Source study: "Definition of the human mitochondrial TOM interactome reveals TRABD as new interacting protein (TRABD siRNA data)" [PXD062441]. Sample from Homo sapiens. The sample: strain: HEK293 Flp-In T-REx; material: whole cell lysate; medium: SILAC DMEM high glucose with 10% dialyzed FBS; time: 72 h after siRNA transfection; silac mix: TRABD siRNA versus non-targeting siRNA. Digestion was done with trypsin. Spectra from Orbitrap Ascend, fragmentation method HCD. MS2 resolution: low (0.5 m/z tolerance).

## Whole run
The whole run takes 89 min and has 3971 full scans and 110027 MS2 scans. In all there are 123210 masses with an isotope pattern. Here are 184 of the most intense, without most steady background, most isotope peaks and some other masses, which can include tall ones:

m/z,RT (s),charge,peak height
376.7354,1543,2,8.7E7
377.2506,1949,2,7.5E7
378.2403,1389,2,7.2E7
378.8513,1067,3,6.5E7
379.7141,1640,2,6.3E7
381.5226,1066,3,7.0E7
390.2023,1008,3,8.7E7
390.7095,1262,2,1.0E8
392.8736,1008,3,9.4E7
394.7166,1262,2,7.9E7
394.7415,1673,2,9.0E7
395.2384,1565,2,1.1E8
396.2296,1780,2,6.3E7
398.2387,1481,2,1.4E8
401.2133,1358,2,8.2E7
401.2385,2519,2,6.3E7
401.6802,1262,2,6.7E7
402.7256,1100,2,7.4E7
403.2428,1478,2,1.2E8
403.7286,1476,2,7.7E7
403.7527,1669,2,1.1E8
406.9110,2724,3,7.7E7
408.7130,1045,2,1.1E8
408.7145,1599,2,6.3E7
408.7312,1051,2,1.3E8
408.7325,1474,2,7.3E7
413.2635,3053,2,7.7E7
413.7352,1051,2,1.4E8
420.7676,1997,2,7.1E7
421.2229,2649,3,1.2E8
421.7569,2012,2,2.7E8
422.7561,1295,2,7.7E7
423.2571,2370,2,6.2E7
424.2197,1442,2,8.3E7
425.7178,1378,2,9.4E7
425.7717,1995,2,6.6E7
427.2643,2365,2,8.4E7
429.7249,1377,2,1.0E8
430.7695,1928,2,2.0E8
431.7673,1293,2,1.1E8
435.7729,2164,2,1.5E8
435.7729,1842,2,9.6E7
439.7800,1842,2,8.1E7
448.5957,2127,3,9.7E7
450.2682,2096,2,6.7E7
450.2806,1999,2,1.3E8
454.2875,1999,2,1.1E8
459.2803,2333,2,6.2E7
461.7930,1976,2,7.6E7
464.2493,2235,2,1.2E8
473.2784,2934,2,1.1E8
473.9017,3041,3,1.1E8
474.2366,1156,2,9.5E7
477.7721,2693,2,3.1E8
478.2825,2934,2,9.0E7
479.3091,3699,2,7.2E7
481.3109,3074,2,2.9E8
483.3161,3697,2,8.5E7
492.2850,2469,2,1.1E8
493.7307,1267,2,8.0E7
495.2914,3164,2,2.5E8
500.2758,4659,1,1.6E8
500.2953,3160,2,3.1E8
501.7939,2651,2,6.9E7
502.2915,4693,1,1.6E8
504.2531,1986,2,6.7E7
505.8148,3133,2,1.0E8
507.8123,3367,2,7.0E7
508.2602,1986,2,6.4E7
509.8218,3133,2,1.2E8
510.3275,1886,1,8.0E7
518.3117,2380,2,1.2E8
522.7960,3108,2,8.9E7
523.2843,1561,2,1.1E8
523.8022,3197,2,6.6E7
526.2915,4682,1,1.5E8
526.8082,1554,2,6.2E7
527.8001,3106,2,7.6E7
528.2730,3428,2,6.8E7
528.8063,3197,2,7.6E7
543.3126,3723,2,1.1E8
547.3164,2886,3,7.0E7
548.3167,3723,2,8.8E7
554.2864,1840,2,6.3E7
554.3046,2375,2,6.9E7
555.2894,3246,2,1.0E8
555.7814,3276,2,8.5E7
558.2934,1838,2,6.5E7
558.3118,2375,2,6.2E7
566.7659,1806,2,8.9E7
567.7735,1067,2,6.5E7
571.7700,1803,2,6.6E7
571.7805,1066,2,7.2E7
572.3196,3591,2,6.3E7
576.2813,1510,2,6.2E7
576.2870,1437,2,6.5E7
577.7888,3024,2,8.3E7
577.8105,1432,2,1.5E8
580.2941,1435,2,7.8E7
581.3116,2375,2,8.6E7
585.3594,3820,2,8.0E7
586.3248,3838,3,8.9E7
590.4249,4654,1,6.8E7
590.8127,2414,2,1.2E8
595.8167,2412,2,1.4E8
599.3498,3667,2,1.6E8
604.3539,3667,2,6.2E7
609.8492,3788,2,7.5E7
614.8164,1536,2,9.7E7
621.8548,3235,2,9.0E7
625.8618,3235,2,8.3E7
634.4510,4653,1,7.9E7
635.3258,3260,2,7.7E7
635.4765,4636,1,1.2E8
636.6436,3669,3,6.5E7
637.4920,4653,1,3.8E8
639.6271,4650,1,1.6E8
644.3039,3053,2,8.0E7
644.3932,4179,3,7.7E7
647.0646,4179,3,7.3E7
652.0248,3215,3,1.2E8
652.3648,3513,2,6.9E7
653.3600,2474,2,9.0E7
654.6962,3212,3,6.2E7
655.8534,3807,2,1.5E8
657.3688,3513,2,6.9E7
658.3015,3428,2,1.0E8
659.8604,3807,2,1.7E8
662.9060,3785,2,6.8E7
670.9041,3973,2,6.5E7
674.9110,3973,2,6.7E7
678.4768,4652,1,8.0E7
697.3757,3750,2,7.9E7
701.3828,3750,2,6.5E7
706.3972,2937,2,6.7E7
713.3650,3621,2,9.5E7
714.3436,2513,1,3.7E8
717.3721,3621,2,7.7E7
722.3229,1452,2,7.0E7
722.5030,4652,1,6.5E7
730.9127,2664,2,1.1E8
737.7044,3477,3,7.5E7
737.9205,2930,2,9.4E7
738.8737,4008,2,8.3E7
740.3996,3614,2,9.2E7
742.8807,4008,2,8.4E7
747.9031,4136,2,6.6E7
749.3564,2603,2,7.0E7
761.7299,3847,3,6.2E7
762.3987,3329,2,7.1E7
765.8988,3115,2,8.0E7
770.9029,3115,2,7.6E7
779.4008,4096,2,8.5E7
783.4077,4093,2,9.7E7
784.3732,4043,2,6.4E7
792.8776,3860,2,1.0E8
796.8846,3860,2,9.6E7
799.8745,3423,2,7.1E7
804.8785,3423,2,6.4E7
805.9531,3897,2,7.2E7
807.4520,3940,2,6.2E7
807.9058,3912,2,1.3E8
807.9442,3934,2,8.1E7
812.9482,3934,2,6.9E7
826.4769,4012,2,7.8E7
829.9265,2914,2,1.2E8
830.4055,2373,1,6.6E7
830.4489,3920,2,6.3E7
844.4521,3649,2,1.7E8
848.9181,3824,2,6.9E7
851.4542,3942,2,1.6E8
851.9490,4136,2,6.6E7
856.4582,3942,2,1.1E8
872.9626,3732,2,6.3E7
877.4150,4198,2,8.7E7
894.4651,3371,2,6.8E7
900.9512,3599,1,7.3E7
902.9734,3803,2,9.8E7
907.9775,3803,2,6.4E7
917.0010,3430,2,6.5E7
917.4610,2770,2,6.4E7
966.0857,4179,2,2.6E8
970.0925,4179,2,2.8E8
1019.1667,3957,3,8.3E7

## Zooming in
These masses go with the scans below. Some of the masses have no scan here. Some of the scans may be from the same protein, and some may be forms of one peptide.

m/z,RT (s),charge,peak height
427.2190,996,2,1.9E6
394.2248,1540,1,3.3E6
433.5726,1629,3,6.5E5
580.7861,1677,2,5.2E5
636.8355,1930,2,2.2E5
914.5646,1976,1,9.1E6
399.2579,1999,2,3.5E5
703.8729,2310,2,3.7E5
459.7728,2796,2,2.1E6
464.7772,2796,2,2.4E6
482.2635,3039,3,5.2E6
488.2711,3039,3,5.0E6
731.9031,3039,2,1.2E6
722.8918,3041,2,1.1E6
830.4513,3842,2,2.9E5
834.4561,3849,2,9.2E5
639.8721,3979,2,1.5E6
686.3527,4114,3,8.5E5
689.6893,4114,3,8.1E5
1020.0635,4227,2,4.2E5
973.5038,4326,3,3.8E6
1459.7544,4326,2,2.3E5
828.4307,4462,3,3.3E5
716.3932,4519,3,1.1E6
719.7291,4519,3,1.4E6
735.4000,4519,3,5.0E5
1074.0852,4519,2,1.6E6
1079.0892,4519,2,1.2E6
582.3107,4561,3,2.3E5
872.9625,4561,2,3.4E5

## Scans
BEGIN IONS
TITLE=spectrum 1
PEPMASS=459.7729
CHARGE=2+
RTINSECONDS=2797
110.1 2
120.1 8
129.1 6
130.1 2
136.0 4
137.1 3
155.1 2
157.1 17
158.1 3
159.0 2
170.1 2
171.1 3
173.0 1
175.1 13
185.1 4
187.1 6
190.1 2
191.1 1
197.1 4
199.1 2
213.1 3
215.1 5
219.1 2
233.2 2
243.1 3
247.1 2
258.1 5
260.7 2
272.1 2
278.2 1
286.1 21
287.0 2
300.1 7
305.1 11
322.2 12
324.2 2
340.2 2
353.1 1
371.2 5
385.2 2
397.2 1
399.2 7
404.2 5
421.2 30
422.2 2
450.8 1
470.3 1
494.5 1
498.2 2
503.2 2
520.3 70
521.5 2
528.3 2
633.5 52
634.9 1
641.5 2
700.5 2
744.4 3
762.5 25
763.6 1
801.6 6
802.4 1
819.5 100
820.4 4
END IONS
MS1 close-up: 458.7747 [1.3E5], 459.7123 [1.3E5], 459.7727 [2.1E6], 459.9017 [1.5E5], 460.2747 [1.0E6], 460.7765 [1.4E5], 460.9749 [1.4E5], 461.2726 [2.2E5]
Peptide: VGEIVVFR
ID confidence: 0.99
Protein: Signal peptidase complex catalytic subunit SEC11A (SEC11A, P67812)
Fragment assignments:
120.1  imm(F)
129.1  a2
157.1  b2
175.1  y1
258.1  a3
286.1  b3
305.1  y2-17
322.2  y2
371.2  a4
399.2  b4
404.2  y3-17
421.2  y3
422.2  y3 M+1
498.2  b5
520.3  y4
521.5  y4 M+1
633.5  y5
762.5  y6
763.6  y6 M+1
801.6  y7-18
819.5  y7
820.4  y7 M+1

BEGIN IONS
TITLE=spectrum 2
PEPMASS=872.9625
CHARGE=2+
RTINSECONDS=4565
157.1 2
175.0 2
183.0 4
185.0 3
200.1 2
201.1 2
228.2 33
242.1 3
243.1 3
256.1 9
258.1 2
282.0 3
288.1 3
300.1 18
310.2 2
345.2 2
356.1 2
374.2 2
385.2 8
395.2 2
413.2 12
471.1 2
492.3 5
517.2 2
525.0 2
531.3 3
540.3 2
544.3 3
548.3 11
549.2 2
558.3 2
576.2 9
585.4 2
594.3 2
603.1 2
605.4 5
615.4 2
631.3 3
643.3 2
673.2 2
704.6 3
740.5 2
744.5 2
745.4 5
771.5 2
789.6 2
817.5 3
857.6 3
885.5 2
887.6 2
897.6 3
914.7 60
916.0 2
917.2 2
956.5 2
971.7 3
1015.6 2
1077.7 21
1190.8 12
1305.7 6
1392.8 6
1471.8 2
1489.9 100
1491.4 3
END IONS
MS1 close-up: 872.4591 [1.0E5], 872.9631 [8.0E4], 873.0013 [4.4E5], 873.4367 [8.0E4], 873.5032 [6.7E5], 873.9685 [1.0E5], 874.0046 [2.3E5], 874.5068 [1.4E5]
Peptide: C[Carbamidomethyl]ALMEALVLISNQFK[Label:13C(6)15N(2)]
ID confidence: 0.90
Protein: Exportin-5 (XPO5, Q9HAV4)
Fragment assignments:
345.2  b3
413.2  y3-17
544.3  y4
605.4  b5
631.3  y5
744.5  y6
789.6  b7
857.6  y7

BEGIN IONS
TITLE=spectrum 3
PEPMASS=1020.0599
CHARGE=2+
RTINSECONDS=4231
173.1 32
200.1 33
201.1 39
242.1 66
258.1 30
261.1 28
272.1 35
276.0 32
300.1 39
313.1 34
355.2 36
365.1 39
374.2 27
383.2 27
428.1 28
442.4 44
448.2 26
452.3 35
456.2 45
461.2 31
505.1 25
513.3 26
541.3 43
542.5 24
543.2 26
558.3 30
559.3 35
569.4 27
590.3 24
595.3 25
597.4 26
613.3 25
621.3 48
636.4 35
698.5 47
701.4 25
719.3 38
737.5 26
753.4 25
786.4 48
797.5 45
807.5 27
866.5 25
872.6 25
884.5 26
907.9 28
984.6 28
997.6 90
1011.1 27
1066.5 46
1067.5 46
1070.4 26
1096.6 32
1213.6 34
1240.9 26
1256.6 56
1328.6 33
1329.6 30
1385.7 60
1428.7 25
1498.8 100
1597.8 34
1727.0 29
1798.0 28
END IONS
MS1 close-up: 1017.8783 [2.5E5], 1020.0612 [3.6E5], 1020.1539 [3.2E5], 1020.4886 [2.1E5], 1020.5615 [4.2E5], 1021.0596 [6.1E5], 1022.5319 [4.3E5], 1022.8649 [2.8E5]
Peptide: LQAEVLEC[Carbamidomethyl]VSLVELTSLK[Label:13C(6)15N(2)]
ID confidence: 0.99
Protein: Adenine phosphoribosyltransferase (APRT, P07741)
Fragment assignments:
242.1  b2
313.1  b3
355.2  y3
442.4  b4
456.2  y4
513.3  a5
541.3  b5
569.4  y5
636.4  b6-18
698.5  y6
797.5  y7
997.6  y9
1011.1  parent-18(2+)
1096.6  y10
1256.6  y11
1385.7  y12
1498.8  y13
1597.8  y14
1727.0  y15
1798.0  y16

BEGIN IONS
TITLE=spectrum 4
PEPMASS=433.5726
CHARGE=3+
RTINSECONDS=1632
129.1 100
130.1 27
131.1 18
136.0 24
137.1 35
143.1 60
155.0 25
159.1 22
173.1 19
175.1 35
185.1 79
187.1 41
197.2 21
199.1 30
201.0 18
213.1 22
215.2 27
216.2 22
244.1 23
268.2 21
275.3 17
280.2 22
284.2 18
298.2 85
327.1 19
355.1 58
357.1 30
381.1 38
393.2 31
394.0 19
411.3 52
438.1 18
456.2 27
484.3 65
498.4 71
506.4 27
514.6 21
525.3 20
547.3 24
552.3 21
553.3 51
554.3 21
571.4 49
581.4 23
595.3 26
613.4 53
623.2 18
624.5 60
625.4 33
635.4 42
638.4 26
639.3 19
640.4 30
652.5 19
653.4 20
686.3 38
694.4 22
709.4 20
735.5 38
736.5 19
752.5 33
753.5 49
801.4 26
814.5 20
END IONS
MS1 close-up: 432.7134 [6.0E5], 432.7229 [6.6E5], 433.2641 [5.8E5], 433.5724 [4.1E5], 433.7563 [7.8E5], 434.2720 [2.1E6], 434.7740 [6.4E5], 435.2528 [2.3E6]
Peptide: VGGTGGAVSELVPR
ID confidence: 0.55
Protein: Protocadherin alpha-5 (PCDHA5, Q9Y5H7) (or a close relative), if the peptide is right
Fragment assignments:
129.1  a2
175.1  y1
484.3  y4
514.6  b12(2+)
595.3  y5-18
613.4  y5
686.3  b9

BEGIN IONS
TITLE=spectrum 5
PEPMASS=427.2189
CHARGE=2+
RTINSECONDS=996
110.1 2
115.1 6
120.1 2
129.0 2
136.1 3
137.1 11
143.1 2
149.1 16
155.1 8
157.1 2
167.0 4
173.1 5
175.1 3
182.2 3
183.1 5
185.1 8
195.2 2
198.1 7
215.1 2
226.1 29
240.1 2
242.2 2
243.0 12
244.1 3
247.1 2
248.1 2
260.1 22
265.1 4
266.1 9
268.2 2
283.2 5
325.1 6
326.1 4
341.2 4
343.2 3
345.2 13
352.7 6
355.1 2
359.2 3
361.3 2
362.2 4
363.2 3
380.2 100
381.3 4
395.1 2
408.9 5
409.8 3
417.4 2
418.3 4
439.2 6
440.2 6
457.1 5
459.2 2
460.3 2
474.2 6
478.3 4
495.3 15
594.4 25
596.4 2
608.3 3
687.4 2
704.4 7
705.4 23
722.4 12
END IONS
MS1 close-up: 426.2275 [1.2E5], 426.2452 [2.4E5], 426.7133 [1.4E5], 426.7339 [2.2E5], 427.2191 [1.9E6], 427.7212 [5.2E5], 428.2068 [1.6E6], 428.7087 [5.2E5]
Peptide: MQVDPQK[Label:13C(6)15N(2)]
ID confidence: 0.99
Protein: Solute carrier family 25 member 3 (SLC25A3, Q00325)
Fragment assignments:
137.1  y1-18
155.1  y1
243.0  b2-17
260.1  b2
265.1  y2-18
266.1  y2-17
283.2  y2
341.2  b3-18
359.2  b3
380.2  y3
381.3  y3 M+1
457.1  b4-17
474.2  b4
495.3  y4
594.4  y5
704.4  y6-18
705.4  y6-17
722.4  y6

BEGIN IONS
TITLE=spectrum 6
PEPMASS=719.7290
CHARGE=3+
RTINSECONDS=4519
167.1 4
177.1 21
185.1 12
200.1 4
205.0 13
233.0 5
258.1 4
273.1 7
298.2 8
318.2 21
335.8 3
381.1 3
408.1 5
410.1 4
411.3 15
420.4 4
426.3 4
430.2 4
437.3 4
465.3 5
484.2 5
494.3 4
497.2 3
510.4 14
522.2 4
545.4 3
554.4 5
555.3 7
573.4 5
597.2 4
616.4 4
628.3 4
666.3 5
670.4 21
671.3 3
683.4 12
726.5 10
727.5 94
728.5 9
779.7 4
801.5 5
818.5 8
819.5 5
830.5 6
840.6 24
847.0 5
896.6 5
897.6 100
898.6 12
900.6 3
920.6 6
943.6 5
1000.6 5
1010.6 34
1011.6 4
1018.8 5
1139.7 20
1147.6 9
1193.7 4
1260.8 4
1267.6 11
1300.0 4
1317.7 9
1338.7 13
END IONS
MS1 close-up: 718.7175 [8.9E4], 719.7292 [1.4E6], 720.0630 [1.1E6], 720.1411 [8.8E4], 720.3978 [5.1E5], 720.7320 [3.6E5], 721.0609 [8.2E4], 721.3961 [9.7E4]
Peptide: GFLFGPSLAQELGLGC[Carbamidomethyl]VLIR[Label:13C(6)15N(4)]
ID confidence: 0.99
Protein: Adenine phosphoribosyltransferase (APRT, P07741)
Fragment assignments:
177.1  a2
185.1  y1
205.0  b2
298.2  y2
318.2  b3
335.8  y5(2+)
411.3  y3
437.3  a4
465.3  b4
494.3  a5
510.4  y4
522.2  b5
670.4  y5
671.3  y5 M+1
726.5  y13(2+)
727.5  y6
728.5  y6 M+1
801.5  b8-18
818.5  y15(2+)
840.6  y7
847.0  y16(2+)
897.6  y8
898.6  y8 M+1
920.6  y17(2+)
1000.6  b10-18
1010.6  y9
1011.6  y9 M+1
1139.7  y10
1147.6  b11
1260.8  b12
1267.6  y11
1317.7  b13
1338.7  y12

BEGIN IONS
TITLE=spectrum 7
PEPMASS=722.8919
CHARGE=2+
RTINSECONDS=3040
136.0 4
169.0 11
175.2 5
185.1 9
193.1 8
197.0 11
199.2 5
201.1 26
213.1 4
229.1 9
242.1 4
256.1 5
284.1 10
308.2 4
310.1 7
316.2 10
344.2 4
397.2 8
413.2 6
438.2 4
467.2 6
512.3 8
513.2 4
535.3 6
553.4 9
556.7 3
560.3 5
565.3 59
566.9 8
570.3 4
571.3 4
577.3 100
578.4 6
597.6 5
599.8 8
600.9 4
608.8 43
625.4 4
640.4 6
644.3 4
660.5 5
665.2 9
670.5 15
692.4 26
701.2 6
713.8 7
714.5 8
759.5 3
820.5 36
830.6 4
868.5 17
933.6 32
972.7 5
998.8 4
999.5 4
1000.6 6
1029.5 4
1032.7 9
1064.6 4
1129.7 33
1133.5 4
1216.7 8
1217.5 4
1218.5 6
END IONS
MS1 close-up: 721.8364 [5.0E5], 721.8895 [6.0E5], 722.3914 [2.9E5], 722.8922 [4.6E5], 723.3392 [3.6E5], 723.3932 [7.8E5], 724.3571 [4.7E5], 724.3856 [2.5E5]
Peptide: DISPVLKDPASFR
ID confidence: 0.99
Protein: Adenine phosphoribosyltransferase (APRT, P07741)
Fragment assignments:
175.2  y1
201.1  a2
229.1  b2
316.2  b3
413.2  b4
512.3  b5
513.2  b5 M+1
553.4  b11-18(2+)
560.3  y5-17
565.3  y10(2+)
577.3  y5
578.4  y5 M+1
608.8  y11(2+)
625.4  b6
665.2  y12(2+)
692.4  y6
820.5  y7
868.5  b8
933.6  y8
1032.7  y9
1129.7  y10
1216.7  y11
1217.5  y11 M+1

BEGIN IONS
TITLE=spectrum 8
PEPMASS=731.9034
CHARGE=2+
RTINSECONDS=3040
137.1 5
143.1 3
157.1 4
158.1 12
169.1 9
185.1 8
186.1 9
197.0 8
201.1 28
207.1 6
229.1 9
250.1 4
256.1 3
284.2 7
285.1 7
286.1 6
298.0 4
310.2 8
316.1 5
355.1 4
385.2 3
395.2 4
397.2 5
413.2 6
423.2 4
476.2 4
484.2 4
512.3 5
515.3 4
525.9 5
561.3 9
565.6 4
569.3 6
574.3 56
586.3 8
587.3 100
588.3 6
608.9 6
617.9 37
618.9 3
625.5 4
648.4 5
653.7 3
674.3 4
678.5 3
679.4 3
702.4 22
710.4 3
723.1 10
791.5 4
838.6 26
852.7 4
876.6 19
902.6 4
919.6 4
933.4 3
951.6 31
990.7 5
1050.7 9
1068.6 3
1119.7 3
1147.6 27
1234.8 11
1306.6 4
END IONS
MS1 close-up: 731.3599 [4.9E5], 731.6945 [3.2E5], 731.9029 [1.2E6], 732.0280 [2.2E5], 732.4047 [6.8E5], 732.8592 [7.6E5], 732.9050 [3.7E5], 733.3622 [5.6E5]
Against scan 7, this peptide measures about 18.02 Da heavier. The peaks in common include scan 7's b2, b3, b4 and b5. Shifted by that mass, divided by the ion's charge: that scan's y7 to 838.6, y8 to 951.6, y9 to 1050.7, y10 to 1147.6, y10(2+) to 574.3.
Peptide: DISPVLK[Label:13C(6)15N(2)]DPASFR[Label:13C(6)15N(4)]
ID confidence: 0.99
Protein: Adenine phosphoribosyltransferase (APRT, P07741)
Fragment assignments:
185.1  y1
201.1  a2
229.1  b2
316.1  b3
385.2  a4
395.2  b4-18
413.2  b4
512.3  b5
525.9  y9(2+)
569.3  y5-18
574.3  y10(2+)
587.3  y5
588.3  y5 M+1
617.9  y11(2+)
702.4  y6
723.1  parent-18(2+)
838.6  y7
876.6  b8
951.6  y8
1050.7  y9
1147.6  y10
1234.8  y11

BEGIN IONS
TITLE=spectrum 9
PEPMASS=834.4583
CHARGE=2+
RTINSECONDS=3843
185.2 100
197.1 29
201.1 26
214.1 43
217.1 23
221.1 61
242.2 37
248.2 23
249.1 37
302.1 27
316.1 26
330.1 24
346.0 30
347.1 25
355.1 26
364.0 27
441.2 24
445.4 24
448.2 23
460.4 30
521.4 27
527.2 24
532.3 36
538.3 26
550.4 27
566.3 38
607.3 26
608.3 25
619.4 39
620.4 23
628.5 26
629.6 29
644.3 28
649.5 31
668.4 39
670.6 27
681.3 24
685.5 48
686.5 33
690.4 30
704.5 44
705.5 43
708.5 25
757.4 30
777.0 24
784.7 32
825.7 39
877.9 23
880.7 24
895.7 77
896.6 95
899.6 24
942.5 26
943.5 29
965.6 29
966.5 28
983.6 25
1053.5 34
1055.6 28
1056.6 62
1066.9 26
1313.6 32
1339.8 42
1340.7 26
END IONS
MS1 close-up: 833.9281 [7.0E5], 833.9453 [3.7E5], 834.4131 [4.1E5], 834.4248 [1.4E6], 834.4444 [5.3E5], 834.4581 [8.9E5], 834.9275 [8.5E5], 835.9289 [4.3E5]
Peptide: QLLSNELLLTQMEK[Label:13C(6)15N(2)]
ID confidence: 0.30
Protein: Exportin-5 (XPO5, Q9HAV4), if the peptide is right
Fragment assignments:
214.1  a2
242.2  b2
355.1  b3
538.3  b5-18
644.3  y5
668.4  b6-17
685.5  b6
757.4  y6
825.7  parent-18(2+)
965.6  y8-18
983.6  y8
1313.6  y11

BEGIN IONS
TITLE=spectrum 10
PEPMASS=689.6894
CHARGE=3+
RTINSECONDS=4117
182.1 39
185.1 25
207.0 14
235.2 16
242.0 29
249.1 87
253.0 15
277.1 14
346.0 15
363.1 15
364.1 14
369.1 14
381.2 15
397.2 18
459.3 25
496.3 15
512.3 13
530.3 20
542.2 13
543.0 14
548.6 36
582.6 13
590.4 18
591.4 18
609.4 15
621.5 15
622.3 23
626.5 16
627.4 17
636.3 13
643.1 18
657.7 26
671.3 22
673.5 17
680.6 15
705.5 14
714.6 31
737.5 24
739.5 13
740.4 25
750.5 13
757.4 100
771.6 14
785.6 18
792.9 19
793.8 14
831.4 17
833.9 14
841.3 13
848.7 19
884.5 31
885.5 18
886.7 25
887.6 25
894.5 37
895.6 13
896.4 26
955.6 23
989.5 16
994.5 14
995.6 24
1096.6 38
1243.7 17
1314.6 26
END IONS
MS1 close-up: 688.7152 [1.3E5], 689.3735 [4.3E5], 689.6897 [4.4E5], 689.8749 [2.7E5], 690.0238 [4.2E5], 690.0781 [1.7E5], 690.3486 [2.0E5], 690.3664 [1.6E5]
Peptide: YLESFLAFTTHPSQFLR[Label:13C(6)15N(4)]
ID confidence: 0.99
Protein: Exportin-5 (XPO5, Q9HAV4)
Fragment assignments:
185.1  y1
249.1  a2
277.1  b2
548.6  y9(2+)
622.3  b5-18 or y10(2+)
657.7  y11(2+)
714.6  y12(2+)
740.4  y6-17
757.4  y6
831.4  y14(2+)
894.5  y7
895.6  y7 M+1
995.6  y8
1096.6  y9
1243.7  y10
1314.6  y11

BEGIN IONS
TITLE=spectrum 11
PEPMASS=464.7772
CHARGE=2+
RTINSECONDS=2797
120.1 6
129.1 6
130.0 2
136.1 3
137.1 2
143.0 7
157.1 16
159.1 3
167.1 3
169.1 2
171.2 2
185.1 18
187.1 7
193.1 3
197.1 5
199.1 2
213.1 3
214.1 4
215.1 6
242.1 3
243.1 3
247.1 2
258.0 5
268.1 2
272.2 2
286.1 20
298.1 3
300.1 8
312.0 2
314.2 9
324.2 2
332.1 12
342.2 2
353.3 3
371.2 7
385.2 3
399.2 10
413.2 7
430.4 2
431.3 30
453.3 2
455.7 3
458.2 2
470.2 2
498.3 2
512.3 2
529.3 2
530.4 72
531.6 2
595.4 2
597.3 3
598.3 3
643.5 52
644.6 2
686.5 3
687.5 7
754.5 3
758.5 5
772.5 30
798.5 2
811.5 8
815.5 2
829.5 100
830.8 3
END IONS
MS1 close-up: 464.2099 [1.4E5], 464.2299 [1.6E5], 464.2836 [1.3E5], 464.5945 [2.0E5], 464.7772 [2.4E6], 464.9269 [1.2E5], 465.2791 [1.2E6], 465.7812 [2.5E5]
Against scan 1, this peptide measures about 10.01 Da heavier. Recurring here: that scan's b2, b3, b4 and b5. Moved by the same mass: scan 1's y1 to 185.1, y2 to 332.1, y3 to 431.3, y4 to 530.4, y5 to 643.5.
Peptide: VGEIVVFR[Label:13C(6)15N(4)]
ID confidence: 0.99
Protein: Signal peptidase complex catalytic subunit SEC11A (SEC11A, P67812)
Fragment assignments:
120.1  imm(F)
129.1  a2
157.1  b2
167.1  y1-18
185.1  y1
286.1  b3
314.2  y2-18
332.1  y2
371.2  a4
399.2  b4
413.2  y3-18
431.3  y3
498.3  b5
530.4  y4
597.3  b6
643.5  y5
644.6  y5 M+1
754.5  y6-18
772.5  y6
811.5  y7-18
829.5  y7

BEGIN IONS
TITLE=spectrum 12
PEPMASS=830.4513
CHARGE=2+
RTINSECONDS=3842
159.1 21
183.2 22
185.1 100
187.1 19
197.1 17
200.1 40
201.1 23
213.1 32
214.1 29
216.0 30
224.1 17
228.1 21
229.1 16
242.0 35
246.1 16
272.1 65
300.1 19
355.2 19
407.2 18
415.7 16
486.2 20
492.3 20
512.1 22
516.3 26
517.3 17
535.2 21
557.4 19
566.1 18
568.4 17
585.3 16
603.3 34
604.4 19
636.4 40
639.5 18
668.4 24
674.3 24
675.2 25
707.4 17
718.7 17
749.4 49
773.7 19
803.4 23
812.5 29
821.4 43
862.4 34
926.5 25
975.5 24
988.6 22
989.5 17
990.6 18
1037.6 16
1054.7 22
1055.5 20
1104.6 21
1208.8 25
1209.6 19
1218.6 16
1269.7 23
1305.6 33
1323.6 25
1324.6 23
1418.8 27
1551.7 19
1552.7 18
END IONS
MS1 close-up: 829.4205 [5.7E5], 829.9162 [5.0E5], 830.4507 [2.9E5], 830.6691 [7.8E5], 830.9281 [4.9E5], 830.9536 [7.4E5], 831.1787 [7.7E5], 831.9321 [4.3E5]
Peptide: QLLSNELLLTQMEK
ID confidence: 0.99
Protein: Exportin-5 (XPO5, Q9HAV4)
Fragment assignments:
224.1  b2-18
242.0  b2
355.2  b3
407.2  y3
535.2  y4
636.4  y5
668.4  b6-17
749.4  y6
821.4  parent-18(2+)
862.4  y7
975.5  y8
1104.6  y9
1218.6  y10
1305.6  y11
1418.8  y12

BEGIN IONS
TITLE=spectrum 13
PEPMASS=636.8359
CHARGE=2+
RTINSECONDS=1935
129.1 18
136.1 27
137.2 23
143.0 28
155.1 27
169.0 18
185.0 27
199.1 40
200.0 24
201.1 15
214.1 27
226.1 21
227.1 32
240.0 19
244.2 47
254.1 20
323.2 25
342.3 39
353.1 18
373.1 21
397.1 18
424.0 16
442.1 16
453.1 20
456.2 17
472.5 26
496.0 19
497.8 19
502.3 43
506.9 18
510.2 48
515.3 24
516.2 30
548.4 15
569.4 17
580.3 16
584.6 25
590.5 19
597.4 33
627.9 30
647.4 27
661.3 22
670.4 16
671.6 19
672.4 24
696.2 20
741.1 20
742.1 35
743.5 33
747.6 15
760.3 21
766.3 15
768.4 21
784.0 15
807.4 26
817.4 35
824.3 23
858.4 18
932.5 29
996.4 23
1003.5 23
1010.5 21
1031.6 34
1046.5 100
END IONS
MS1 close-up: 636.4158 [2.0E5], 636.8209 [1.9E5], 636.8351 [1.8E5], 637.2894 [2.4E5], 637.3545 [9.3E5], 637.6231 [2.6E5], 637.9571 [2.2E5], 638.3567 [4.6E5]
Peptide: LLSTDAEAVSTR[Label:13C(6)15N(4)]
ID confidence: 0.99
Protein: Transcription initiation factor TFIID subunit 7 (TAF7, Q15545)
Fragment assignments:
185.0  y1
199.1  a2
227.1  b2
373.1  y3
472.5  y4
502.3  a5
627.9  parent-18(2+)
672.4  y6
743.5  y7
858.4  y8
1046.5  y10

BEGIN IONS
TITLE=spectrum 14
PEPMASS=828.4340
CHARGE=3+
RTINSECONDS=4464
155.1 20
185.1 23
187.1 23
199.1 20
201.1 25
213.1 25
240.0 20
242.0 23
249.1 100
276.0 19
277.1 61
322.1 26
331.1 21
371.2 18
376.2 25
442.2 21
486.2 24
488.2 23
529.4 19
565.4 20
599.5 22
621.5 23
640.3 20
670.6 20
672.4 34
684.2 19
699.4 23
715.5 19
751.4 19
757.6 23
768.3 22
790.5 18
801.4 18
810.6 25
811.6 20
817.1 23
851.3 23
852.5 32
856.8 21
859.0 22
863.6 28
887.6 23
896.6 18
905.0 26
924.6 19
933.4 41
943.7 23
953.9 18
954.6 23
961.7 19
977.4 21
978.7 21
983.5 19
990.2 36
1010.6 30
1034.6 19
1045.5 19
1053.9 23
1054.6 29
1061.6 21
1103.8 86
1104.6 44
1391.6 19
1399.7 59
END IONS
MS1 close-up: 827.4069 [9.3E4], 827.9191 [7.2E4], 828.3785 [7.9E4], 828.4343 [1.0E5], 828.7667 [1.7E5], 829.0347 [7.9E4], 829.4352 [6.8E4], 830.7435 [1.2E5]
Peptide: YLVELGC[Carbamidomethyl]IK[Label:13C(6)15N(2)]PLC[Carbamidomethyl]DLLTVMDSK[Label:13C(6)15N(2)]
ID confidence: 0.99
Protein: Importin subunit alpha-5 (KPNA1, P52294)
Fragment assignments:
155.1  y1
242.0  y2
249.1  a2
277.1  b2
376.2  b3
488.2  y4
768.3  y13(2+) or y20-18(3+)
801.4  y7
905.0  y15(2+)
933.4  y16(2+)
990.2  y17(2+)
1054.6  y18(2+)
1103.8  y19(2+)
1399.7  y12

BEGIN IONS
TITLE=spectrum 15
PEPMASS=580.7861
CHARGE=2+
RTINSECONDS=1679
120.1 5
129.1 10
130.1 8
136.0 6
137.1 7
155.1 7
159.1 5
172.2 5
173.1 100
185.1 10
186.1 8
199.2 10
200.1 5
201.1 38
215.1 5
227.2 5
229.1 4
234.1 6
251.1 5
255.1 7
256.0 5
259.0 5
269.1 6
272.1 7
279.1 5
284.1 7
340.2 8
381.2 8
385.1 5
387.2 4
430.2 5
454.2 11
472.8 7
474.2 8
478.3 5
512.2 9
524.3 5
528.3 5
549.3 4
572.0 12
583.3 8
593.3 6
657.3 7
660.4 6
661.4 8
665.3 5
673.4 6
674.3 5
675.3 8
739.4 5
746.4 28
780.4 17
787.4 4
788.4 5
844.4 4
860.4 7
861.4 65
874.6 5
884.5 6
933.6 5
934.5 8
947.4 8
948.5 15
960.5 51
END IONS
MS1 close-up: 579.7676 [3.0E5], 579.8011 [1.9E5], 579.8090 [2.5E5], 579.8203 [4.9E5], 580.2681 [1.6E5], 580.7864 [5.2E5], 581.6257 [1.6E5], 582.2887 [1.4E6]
Peptide: SLVDYENANK[Label:13C(6)15N(2)]
ID confidence: 0.99
Protein: Sorting nexin-6 (SNX6, Q9UNH7)
Fragment assignments:
136.0  imm(Y)
137.1  y1-18
155.1  y1
173.1  a2
201.1  b2
251.1  y2-18
269.1  y2
340.2  y3
387.2  a4
454.2  y4
572.0  parent-18(2+)
583.3  y5
746.4  y6
844.4  y7-17
861.4  y7
960.5  y8

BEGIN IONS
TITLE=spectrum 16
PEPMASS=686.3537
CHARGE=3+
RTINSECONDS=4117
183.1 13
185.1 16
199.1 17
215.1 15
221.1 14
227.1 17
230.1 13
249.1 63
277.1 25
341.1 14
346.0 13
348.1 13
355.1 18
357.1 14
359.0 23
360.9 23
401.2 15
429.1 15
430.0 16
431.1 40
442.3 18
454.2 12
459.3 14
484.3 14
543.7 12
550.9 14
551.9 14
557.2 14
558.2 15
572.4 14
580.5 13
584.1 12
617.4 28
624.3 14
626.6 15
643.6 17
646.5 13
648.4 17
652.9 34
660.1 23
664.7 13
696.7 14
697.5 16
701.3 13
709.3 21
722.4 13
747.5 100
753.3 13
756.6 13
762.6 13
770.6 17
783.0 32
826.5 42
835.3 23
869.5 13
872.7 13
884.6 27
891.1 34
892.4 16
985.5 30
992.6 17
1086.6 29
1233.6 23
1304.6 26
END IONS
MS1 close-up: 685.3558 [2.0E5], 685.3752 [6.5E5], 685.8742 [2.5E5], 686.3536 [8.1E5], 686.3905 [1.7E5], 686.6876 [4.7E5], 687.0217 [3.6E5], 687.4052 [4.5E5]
Relative to scan 10, the neutral mass is about 10.01 Da lighter. Shared peaks include that scan's b2. Shifted by that mass, divided by the ion's charge: scan 10's y6 to 747.5, y7 to 884.6, y8 to 985.5, y9 to 1086.6, y9(2+) to 543.7.
Peptide: YLESFLAFTTHPSQFLR
ID confidence: 0.99
Protein: Exportin-5 (XPO5, Q9HAV4)
Fragment assignments:
249.1  a2
277.1  b2
543.7  y9(2+)
617.4  y10(2+)
652.9  y11(2+)
709.3  y12(2+)
747.5  y6
753.3  b6
783.0  y13(2+)
826.5  y14(2+)
884.6  y7
891.1  y15(2+)
985.5  y8
1086.6  y9
1233.6  y10
1304.6  y11

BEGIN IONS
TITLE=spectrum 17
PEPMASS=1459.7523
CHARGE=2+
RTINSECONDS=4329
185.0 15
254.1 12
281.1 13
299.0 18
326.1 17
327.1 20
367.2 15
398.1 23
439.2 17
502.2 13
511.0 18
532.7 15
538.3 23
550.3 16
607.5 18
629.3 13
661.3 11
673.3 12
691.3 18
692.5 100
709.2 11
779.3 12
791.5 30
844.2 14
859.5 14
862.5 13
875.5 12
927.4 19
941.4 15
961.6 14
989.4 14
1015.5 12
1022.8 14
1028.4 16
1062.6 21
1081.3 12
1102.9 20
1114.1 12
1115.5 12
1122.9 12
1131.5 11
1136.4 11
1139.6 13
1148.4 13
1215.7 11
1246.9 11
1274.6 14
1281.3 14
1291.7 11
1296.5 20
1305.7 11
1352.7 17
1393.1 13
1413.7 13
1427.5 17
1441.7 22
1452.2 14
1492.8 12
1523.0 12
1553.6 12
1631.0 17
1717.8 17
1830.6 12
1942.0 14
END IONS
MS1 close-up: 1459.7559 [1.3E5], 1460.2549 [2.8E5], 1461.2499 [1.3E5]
Peptide: YYALC[Carbamidomethyl]GFGGVLSC[Carbamidomethyl]GLTHTAVVPLDLVK[Label:13C(6)15N(2)]
ID confidence: 0.99
Protein: a variant or close relative of Solute carrier family 25 member 3 (SLC25A3, Q00325)
Fragment assignments:
254.1  y2
299.0  a2
327.1  b2
367.2  y3
398.1  b3
692.5  y6
791.5  y7
859.5  y16(2+)
961.6  y9
989.4  b9
1022.8  y20(2+)
1062.6  y10
1114.1  b21(2+)
1413.7  y13
1717.8  y16

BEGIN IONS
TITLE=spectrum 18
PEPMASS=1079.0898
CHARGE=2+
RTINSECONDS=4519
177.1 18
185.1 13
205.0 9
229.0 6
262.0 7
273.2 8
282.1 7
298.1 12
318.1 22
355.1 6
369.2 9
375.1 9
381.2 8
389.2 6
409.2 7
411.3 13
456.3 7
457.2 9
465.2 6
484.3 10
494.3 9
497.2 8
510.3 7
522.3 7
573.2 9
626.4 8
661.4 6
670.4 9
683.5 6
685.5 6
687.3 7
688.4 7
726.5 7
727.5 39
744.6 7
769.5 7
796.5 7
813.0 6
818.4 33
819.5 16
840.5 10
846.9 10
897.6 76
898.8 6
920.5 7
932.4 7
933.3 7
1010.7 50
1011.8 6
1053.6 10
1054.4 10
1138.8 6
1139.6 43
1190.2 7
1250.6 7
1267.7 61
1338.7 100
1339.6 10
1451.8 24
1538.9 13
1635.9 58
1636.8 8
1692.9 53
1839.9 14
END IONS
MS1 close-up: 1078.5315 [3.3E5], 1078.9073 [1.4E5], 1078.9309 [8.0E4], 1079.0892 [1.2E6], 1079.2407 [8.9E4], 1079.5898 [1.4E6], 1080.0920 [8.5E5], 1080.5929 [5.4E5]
The same neutral mass as scan 6, in a different charge state and at about the same time. Shared peaks include scan 6's y9, y10, y11, y12, y13(2+), y15(2+), y16(2+) and y17(2+).
Peptide: GFLFGPSLAQELGLGC[Carbamidomethyl]VLIR[Label:13C(6)15N(4)]
ID confidence: 0.99
Protein: Adenine phosphoribosyltransferase (APRT, P07741)
Fragment assignments:
177.1  a2
185.1  y1
205.0  b2
298.1  y2
318.1  b3
411.3  y3
465.2  b4
494.3  a5
510.3  y4
522.3  b5
670.4  y5
688.4  b7-18
726.5  y13(2+)
727.5  y6
818.4  y15(2+)
819.5  b8
840.5  y7
846.9  y16(2+)
897.6  y8
898.8  y8 M+1
920.5  y17(2+)
1010.7  y9
1011.8  y9 M+1
1139.6  y10
1250.6  y11-17
1267.7  y11
1338.7  y12
1339.6  y12 M+1
1451.8  y13
1538.9  y14
1635.9  y15
1636.8  y15 M+1
1692.9  y16
1839.9  y17

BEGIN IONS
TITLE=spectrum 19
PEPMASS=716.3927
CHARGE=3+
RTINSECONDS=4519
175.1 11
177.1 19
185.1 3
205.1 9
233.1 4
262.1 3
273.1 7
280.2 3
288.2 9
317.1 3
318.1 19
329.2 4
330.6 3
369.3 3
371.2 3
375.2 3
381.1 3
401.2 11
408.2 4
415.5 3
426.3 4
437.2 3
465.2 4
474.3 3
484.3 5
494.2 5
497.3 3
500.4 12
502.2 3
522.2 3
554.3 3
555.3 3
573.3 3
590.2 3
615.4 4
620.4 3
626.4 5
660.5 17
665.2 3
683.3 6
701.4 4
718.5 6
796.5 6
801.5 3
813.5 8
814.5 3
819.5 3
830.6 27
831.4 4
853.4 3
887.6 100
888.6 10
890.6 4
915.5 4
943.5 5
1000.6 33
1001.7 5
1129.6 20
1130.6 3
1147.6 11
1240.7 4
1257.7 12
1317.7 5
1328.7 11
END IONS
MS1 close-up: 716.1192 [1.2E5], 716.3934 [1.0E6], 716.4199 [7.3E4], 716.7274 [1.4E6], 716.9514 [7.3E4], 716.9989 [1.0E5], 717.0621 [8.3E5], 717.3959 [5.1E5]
Relative to scan 18, the neutral mass is about 10.01 Da lighter. Shared peaks include scan 18's b2, b3, b4, b5 and b8. Shifted by that mass: that scan's y1 to 175.1, y2 to 288.2, y3 to 401.2, y4 to 500.4, y5 to 660.5.
Peptide: GFLFGPSLAQELGLGC[Carbamidomethyl]VLIR
ID confidence: 0.99
Protein: Adenine phosphoribosyltransferase (APRT, P07741)
Fragment assignments:
175.1  y1
177.1  a2
205.1  b2
288.2  y2
318.1  b3
401.2  y3
465.2  b4
494.2  a5
500.4  y4
522.2  b5
660.5  y5
819.5  b8
830.6  y7
831.4  y7 M+1
887.6  y8
888.6  y8 M+1
890.6  b9
915.5  y17(2+)
1000.6  y9
1001.7  y9 M+1
1129.6  y10
1130.6  y10 M+1
1147.6  b11
1257.7  y11
1317.7  b13
1328.7  y12

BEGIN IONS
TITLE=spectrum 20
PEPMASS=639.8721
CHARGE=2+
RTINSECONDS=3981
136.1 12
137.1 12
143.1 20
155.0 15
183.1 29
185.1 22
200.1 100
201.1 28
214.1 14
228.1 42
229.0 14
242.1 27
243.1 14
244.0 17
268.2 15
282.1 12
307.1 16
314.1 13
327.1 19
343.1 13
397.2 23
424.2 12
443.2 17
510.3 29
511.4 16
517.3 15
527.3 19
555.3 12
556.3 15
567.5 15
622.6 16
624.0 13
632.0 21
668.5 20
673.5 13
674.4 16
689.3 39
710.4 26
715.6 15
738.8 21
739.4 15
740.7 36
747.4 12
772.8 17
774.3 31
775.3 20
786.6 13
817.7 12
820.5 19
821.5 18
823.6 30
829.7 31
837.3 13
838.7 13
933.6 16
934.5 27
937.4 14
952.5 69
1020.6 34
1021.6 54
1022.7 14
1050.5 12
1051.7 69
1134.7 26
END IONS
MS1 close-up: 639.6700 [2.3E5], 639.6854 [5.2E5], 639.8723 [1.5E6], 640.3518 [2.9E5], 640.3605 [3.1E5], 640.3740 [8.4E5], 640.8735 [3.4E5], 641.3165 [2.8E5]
Peptide: NLVELAELELK[Label:13C(6)15N(2)]
ID confidence: 0.99
Protein: Sorting nexin-6 (SNX6, Q9UNH7)
Fragment assignments:
155.0  y1
200.1  a2
228.1  b2
268.2  y2
327.1  b3
397.2  y3
510.3  y4
710.4  y6
823.6  y7
934.5  y8-18
952.5  y8
1051.7  y9

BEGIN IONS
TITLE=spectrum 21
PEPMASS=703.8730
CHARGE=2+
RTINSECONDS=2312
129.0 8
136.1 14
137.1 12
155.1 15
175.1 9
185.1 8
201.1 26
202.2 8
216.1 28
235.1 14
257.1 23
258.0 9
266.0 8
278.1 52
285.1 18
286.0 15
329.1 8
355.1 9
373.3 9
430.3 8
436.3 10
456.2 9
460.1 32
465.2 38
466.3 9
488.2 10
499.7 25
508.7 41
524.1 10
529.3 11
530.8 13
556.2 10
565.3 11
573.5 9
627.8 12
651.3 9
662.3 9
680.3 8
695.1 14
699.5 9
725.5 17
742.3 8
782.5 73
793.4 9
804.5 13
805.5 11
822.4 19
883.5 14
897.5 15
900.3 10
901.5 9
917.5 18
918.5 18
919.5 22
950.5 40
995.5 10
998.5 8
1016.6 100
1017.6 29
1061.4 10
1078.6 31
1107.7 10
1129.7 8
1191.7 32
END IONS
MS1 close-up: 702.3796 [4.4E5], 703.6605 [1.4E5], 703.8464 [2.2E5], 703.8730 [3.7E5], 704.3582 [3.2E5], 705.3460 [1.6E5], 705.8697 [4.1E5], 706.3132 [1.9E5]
Peptide: YNIPHGPVVGSTR[Label:13C(6)15N(4)]
ID confidence: 0.99
Protein: Emerin (EMD, P50402)
Fragment assignments:
185.1  y1
278.1  b2
373.3  y3
430.3  y4
460.1  y9(2+) or a4
488.2  b4
508.7  y10(2+)
529.3  y5
565.3  y11(2+)
695.1  parent-18(2+)
725.5  y7
782.5  y8
919.5  y9
1016.6  y10
1017.6  y10 M+1
1129.7  y11

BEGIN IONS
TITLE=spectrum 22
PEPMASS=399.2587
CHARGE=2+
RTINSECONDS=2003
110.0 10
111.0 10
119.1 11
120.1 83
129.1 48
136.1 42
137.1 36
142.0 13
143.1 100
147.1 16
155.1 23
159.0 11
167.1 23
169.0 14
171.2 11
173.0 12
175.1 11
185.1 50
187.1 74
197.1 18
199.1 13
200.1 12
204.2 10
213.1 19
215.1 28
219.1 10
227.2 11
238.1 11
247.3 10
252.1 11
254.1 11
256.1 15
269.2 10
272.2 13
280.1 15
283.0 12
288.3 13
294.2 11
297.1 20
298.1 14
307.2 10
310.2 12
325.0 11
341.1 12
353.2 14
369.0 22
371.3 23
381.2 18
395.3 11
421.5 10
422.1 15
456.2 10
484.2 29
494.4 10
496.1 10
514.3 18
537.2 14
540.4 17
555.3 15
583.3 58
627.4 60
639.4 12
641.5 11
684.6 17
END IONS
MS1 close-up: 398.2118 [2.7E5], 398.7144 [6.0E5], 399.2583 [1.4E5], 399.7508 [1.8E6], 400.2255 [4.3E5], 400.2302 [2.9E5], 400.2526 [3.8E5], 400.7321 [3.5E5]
Peptide: TLVLVSR[Label:13C(6)15N(4)]
ID confidence: 0.99
Protein: Myotubularin-related protein 5 (SBF1, O95248)
Fragment assignments:
185.1  y1
187.1  a2
197.1  b2-18
215.1  b2
254.1  y2-18
272.2  y2
371.3  y3
484.2  y4
583.3  y5

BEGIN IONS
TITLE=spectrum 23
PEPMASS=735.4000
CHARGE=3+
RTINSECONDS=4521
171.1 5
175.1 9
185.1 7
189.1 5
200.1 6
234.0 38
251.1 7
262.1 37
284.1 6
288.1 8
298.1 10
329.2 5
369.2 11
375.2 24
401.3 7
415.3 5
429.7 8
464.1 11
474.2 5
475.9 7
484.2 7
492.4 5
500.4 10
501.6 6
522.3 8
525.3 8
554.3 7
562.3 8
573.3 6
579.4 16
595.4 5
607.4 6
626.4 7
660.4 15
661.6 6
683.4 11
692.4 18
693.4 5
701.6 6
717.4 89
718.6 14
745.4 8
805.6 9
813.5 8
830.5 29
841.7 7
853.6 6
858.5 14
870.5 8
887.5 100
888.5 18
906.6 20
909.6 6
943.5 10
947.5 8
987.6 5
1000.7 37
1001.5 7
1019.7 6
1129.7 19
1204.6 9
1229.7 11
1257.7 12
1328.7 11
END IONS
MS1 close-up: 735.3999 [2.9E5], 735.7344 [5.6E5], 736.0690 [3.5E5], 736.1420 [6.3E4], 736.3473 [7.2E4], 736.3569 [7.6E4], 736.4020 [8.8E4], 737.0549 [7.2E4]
Against scan 19, the neutral mass is about 57.02 Da heavier. The peaks in common include scan 19's y4, y5, y7, y8, y9, y10, y11 and y12. Shifted by that mass: that scan's b2 to 262.1, b3 to 375.2, b4 to 522.3, b5 to 579.4, b9 to 947.5.
Peptide: [Carbamidomethyl]-GFLFGPSLAQELGLGC[Carbamidomethyl]VLIR
ID confidence: 0.55
Protein: Adenine phosphoribosyltransferase (APRT, P07741), if the peptide is right
Fragment assignments:
175.1  y1
234.0  a2
262.1  b2
288.1  y2
375.2  b3
401.3  y3
500.4  y4
522.3  b4
562.3  b5-17
579.4  b5
660.4  y5
661.6  y5 M+1
717.4  y6
718.6  y6 M+1
745.4  b7-18
813.5  y15(2+) or y7-17
830.5  y7
858.5  b8-18
870.5  y8-17
887.5  y8
888.5  y8 M+1
906.6  y17-18(2+)
947.5  b9
1000.7  y9
1001.5  y9 M+1
1129.7  y10
1204.6  b11
1257.7  y11
1328.7  y12

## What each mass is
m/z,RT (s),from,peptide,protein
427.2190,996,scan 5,MQVDPQK[Label:13C(6)15N(2)],SLC25A3
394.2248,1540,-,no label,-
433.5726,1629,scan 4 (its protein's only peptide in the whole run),VGGTGGAVSELVPR (uncertain),"PCDHA5 (or a close relative), if the peptide is right (rests on one peptide)"
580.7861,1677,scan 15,SLVDYENANK[Label:13C(6)15N(2)],SNX6
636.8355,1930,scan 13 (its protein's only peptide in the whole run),LLSTDAEAVSTR[Label:13C(6)15N(4)],TAF7 (rests on one peptide)
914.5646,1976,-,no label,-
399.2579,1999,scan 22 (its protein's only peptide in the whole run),TLVLVSR[Label:13C(6)15N(4)],SBF1 (rests on one peptide)
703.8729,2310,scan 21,YNIPHGPVVGSTR[Label:13C(6)15N(4)],EMD
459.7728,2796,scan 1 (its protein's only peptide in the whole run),VGEIVVFR,SEC11A (rests on one peptide)
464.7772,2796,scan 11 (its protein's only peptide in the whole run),VGEIVVFR[Label:13C(6)15N(4)],SEC11A (rests on one peptide)
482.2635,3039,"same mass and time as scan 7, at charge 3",DISPVLKDPASFR,APRT
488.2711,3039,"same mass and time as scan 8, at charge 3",DISPVLK[Label:13C(6)15N(2)]DPASFR[Label:13C(6)15N(4)],APRT
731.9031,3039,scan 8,DISPVLK[Label:13C(6)15N(2)]DPASFR[Label:13C(6)15N(4)],APRT
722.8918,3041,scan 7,DISPVLKDPASFR,APRT
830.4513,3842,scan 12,QLLSNELLLTQMEK,XPO5
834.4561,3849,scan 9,QLLSNELLLTQMEK[Label:13C(6)15N(2)] (only a guess),"XPO5, if the peptide is right"
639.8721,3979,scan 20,NLVELAELELK[Label:13C(6)15N(2)],SNX6
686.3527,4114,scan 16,YLESFLAFTTHPSQFLR,XPO5
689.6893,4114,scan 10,YLESFLAFTTHPSQFLR[Label:13C(6)15N(4)],XPO5
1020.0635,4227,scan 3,LQAEVLEC[Carbamidomethyl]VSLVELTSLK[Label:13C(6)15N(2)],APRT
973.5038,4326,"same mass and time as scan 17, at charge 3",YYALC[Carbamidomethyl]GFGGVLSC[Carbamidomethyl]GLTHTAVVPLDLVK[Label:13C(6)15N(2)],a variant or close relative of SLC25A3
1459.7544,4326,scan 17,YYALC[Carbamidomethyl]GFGGVLSC[Carbamidomethyl]GLTHTAVVPLDLVK[Label:13C(6)15N(2)],a variant or close relative of SLC25A3
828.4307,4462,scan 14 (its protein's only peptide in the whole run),YLVELGC[Carbamidomethyl]IK[Label:13C(6)15N(2)]PLC[Carbamidomethyl]DLLTVMDSK[Label:13C(6)15N(2)],KPNA1 (rests on one peptide)
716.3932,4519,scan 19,GFLFGPSLAQELGLGC[Carbamidomethyl]VLIR,APRT
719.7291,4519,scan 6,GFLFGPSLAQELGLGC[Carbamidomethyl]VLIR[Label:13C(6)15N(4)],APRT
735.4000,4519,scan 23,[Carbamidomethyl]-GFLFGPSLAQELGLGC[Carbamidomethyl]VLIR (uncertain),"APRT, if the peptide is right"
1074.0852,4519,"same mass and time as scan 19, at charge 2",GFLFGPSLAQELGLGC[Carbamidomethyl]VLIR,APRT
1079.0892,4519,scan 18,GFLFGPSLAQELGLGC[Carbamidomethyl]VLIR[Label:13C(6)15N(4)],APRT
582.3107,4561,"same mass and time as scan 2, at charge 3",C[Carbamidomethyl]ALMEALVLISNQFK[Label:13C(6)15N(2)],XPO5
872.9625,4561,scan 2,C[Carbamidomethyl]ALMEALVLISNQFK[Label:13C(6)15N(2)],XPO5

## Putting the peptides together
- Scans 2, 10, 12 and 16: 3 peptides of Exportin-5 (XPO5, Q9HAV4). These scans cover residues 352-368 and 632-660 of its 1204 residues. Scan 9 may belong here too.
- Scans 3, 6, 7, 8, 18 and 19: 3 peptides of Adenine phosphoribosyltransferase (APRT, P07741). These scans cover residues 28-40, 68-87 and 146-163 of its 180 residues. Scan 23 may belong here too.
- Scans 5 and 17: 2 peptides of Solute carrier family 25 member 3 (SLC25A3, Q00325) or of its close relatives.
- Scans 15 and 20: 2 peptides of Sorting nexin-6 (SNX6, Q9UNH7). These scans cover residues 316-325 and 376-386 of its 406 residues.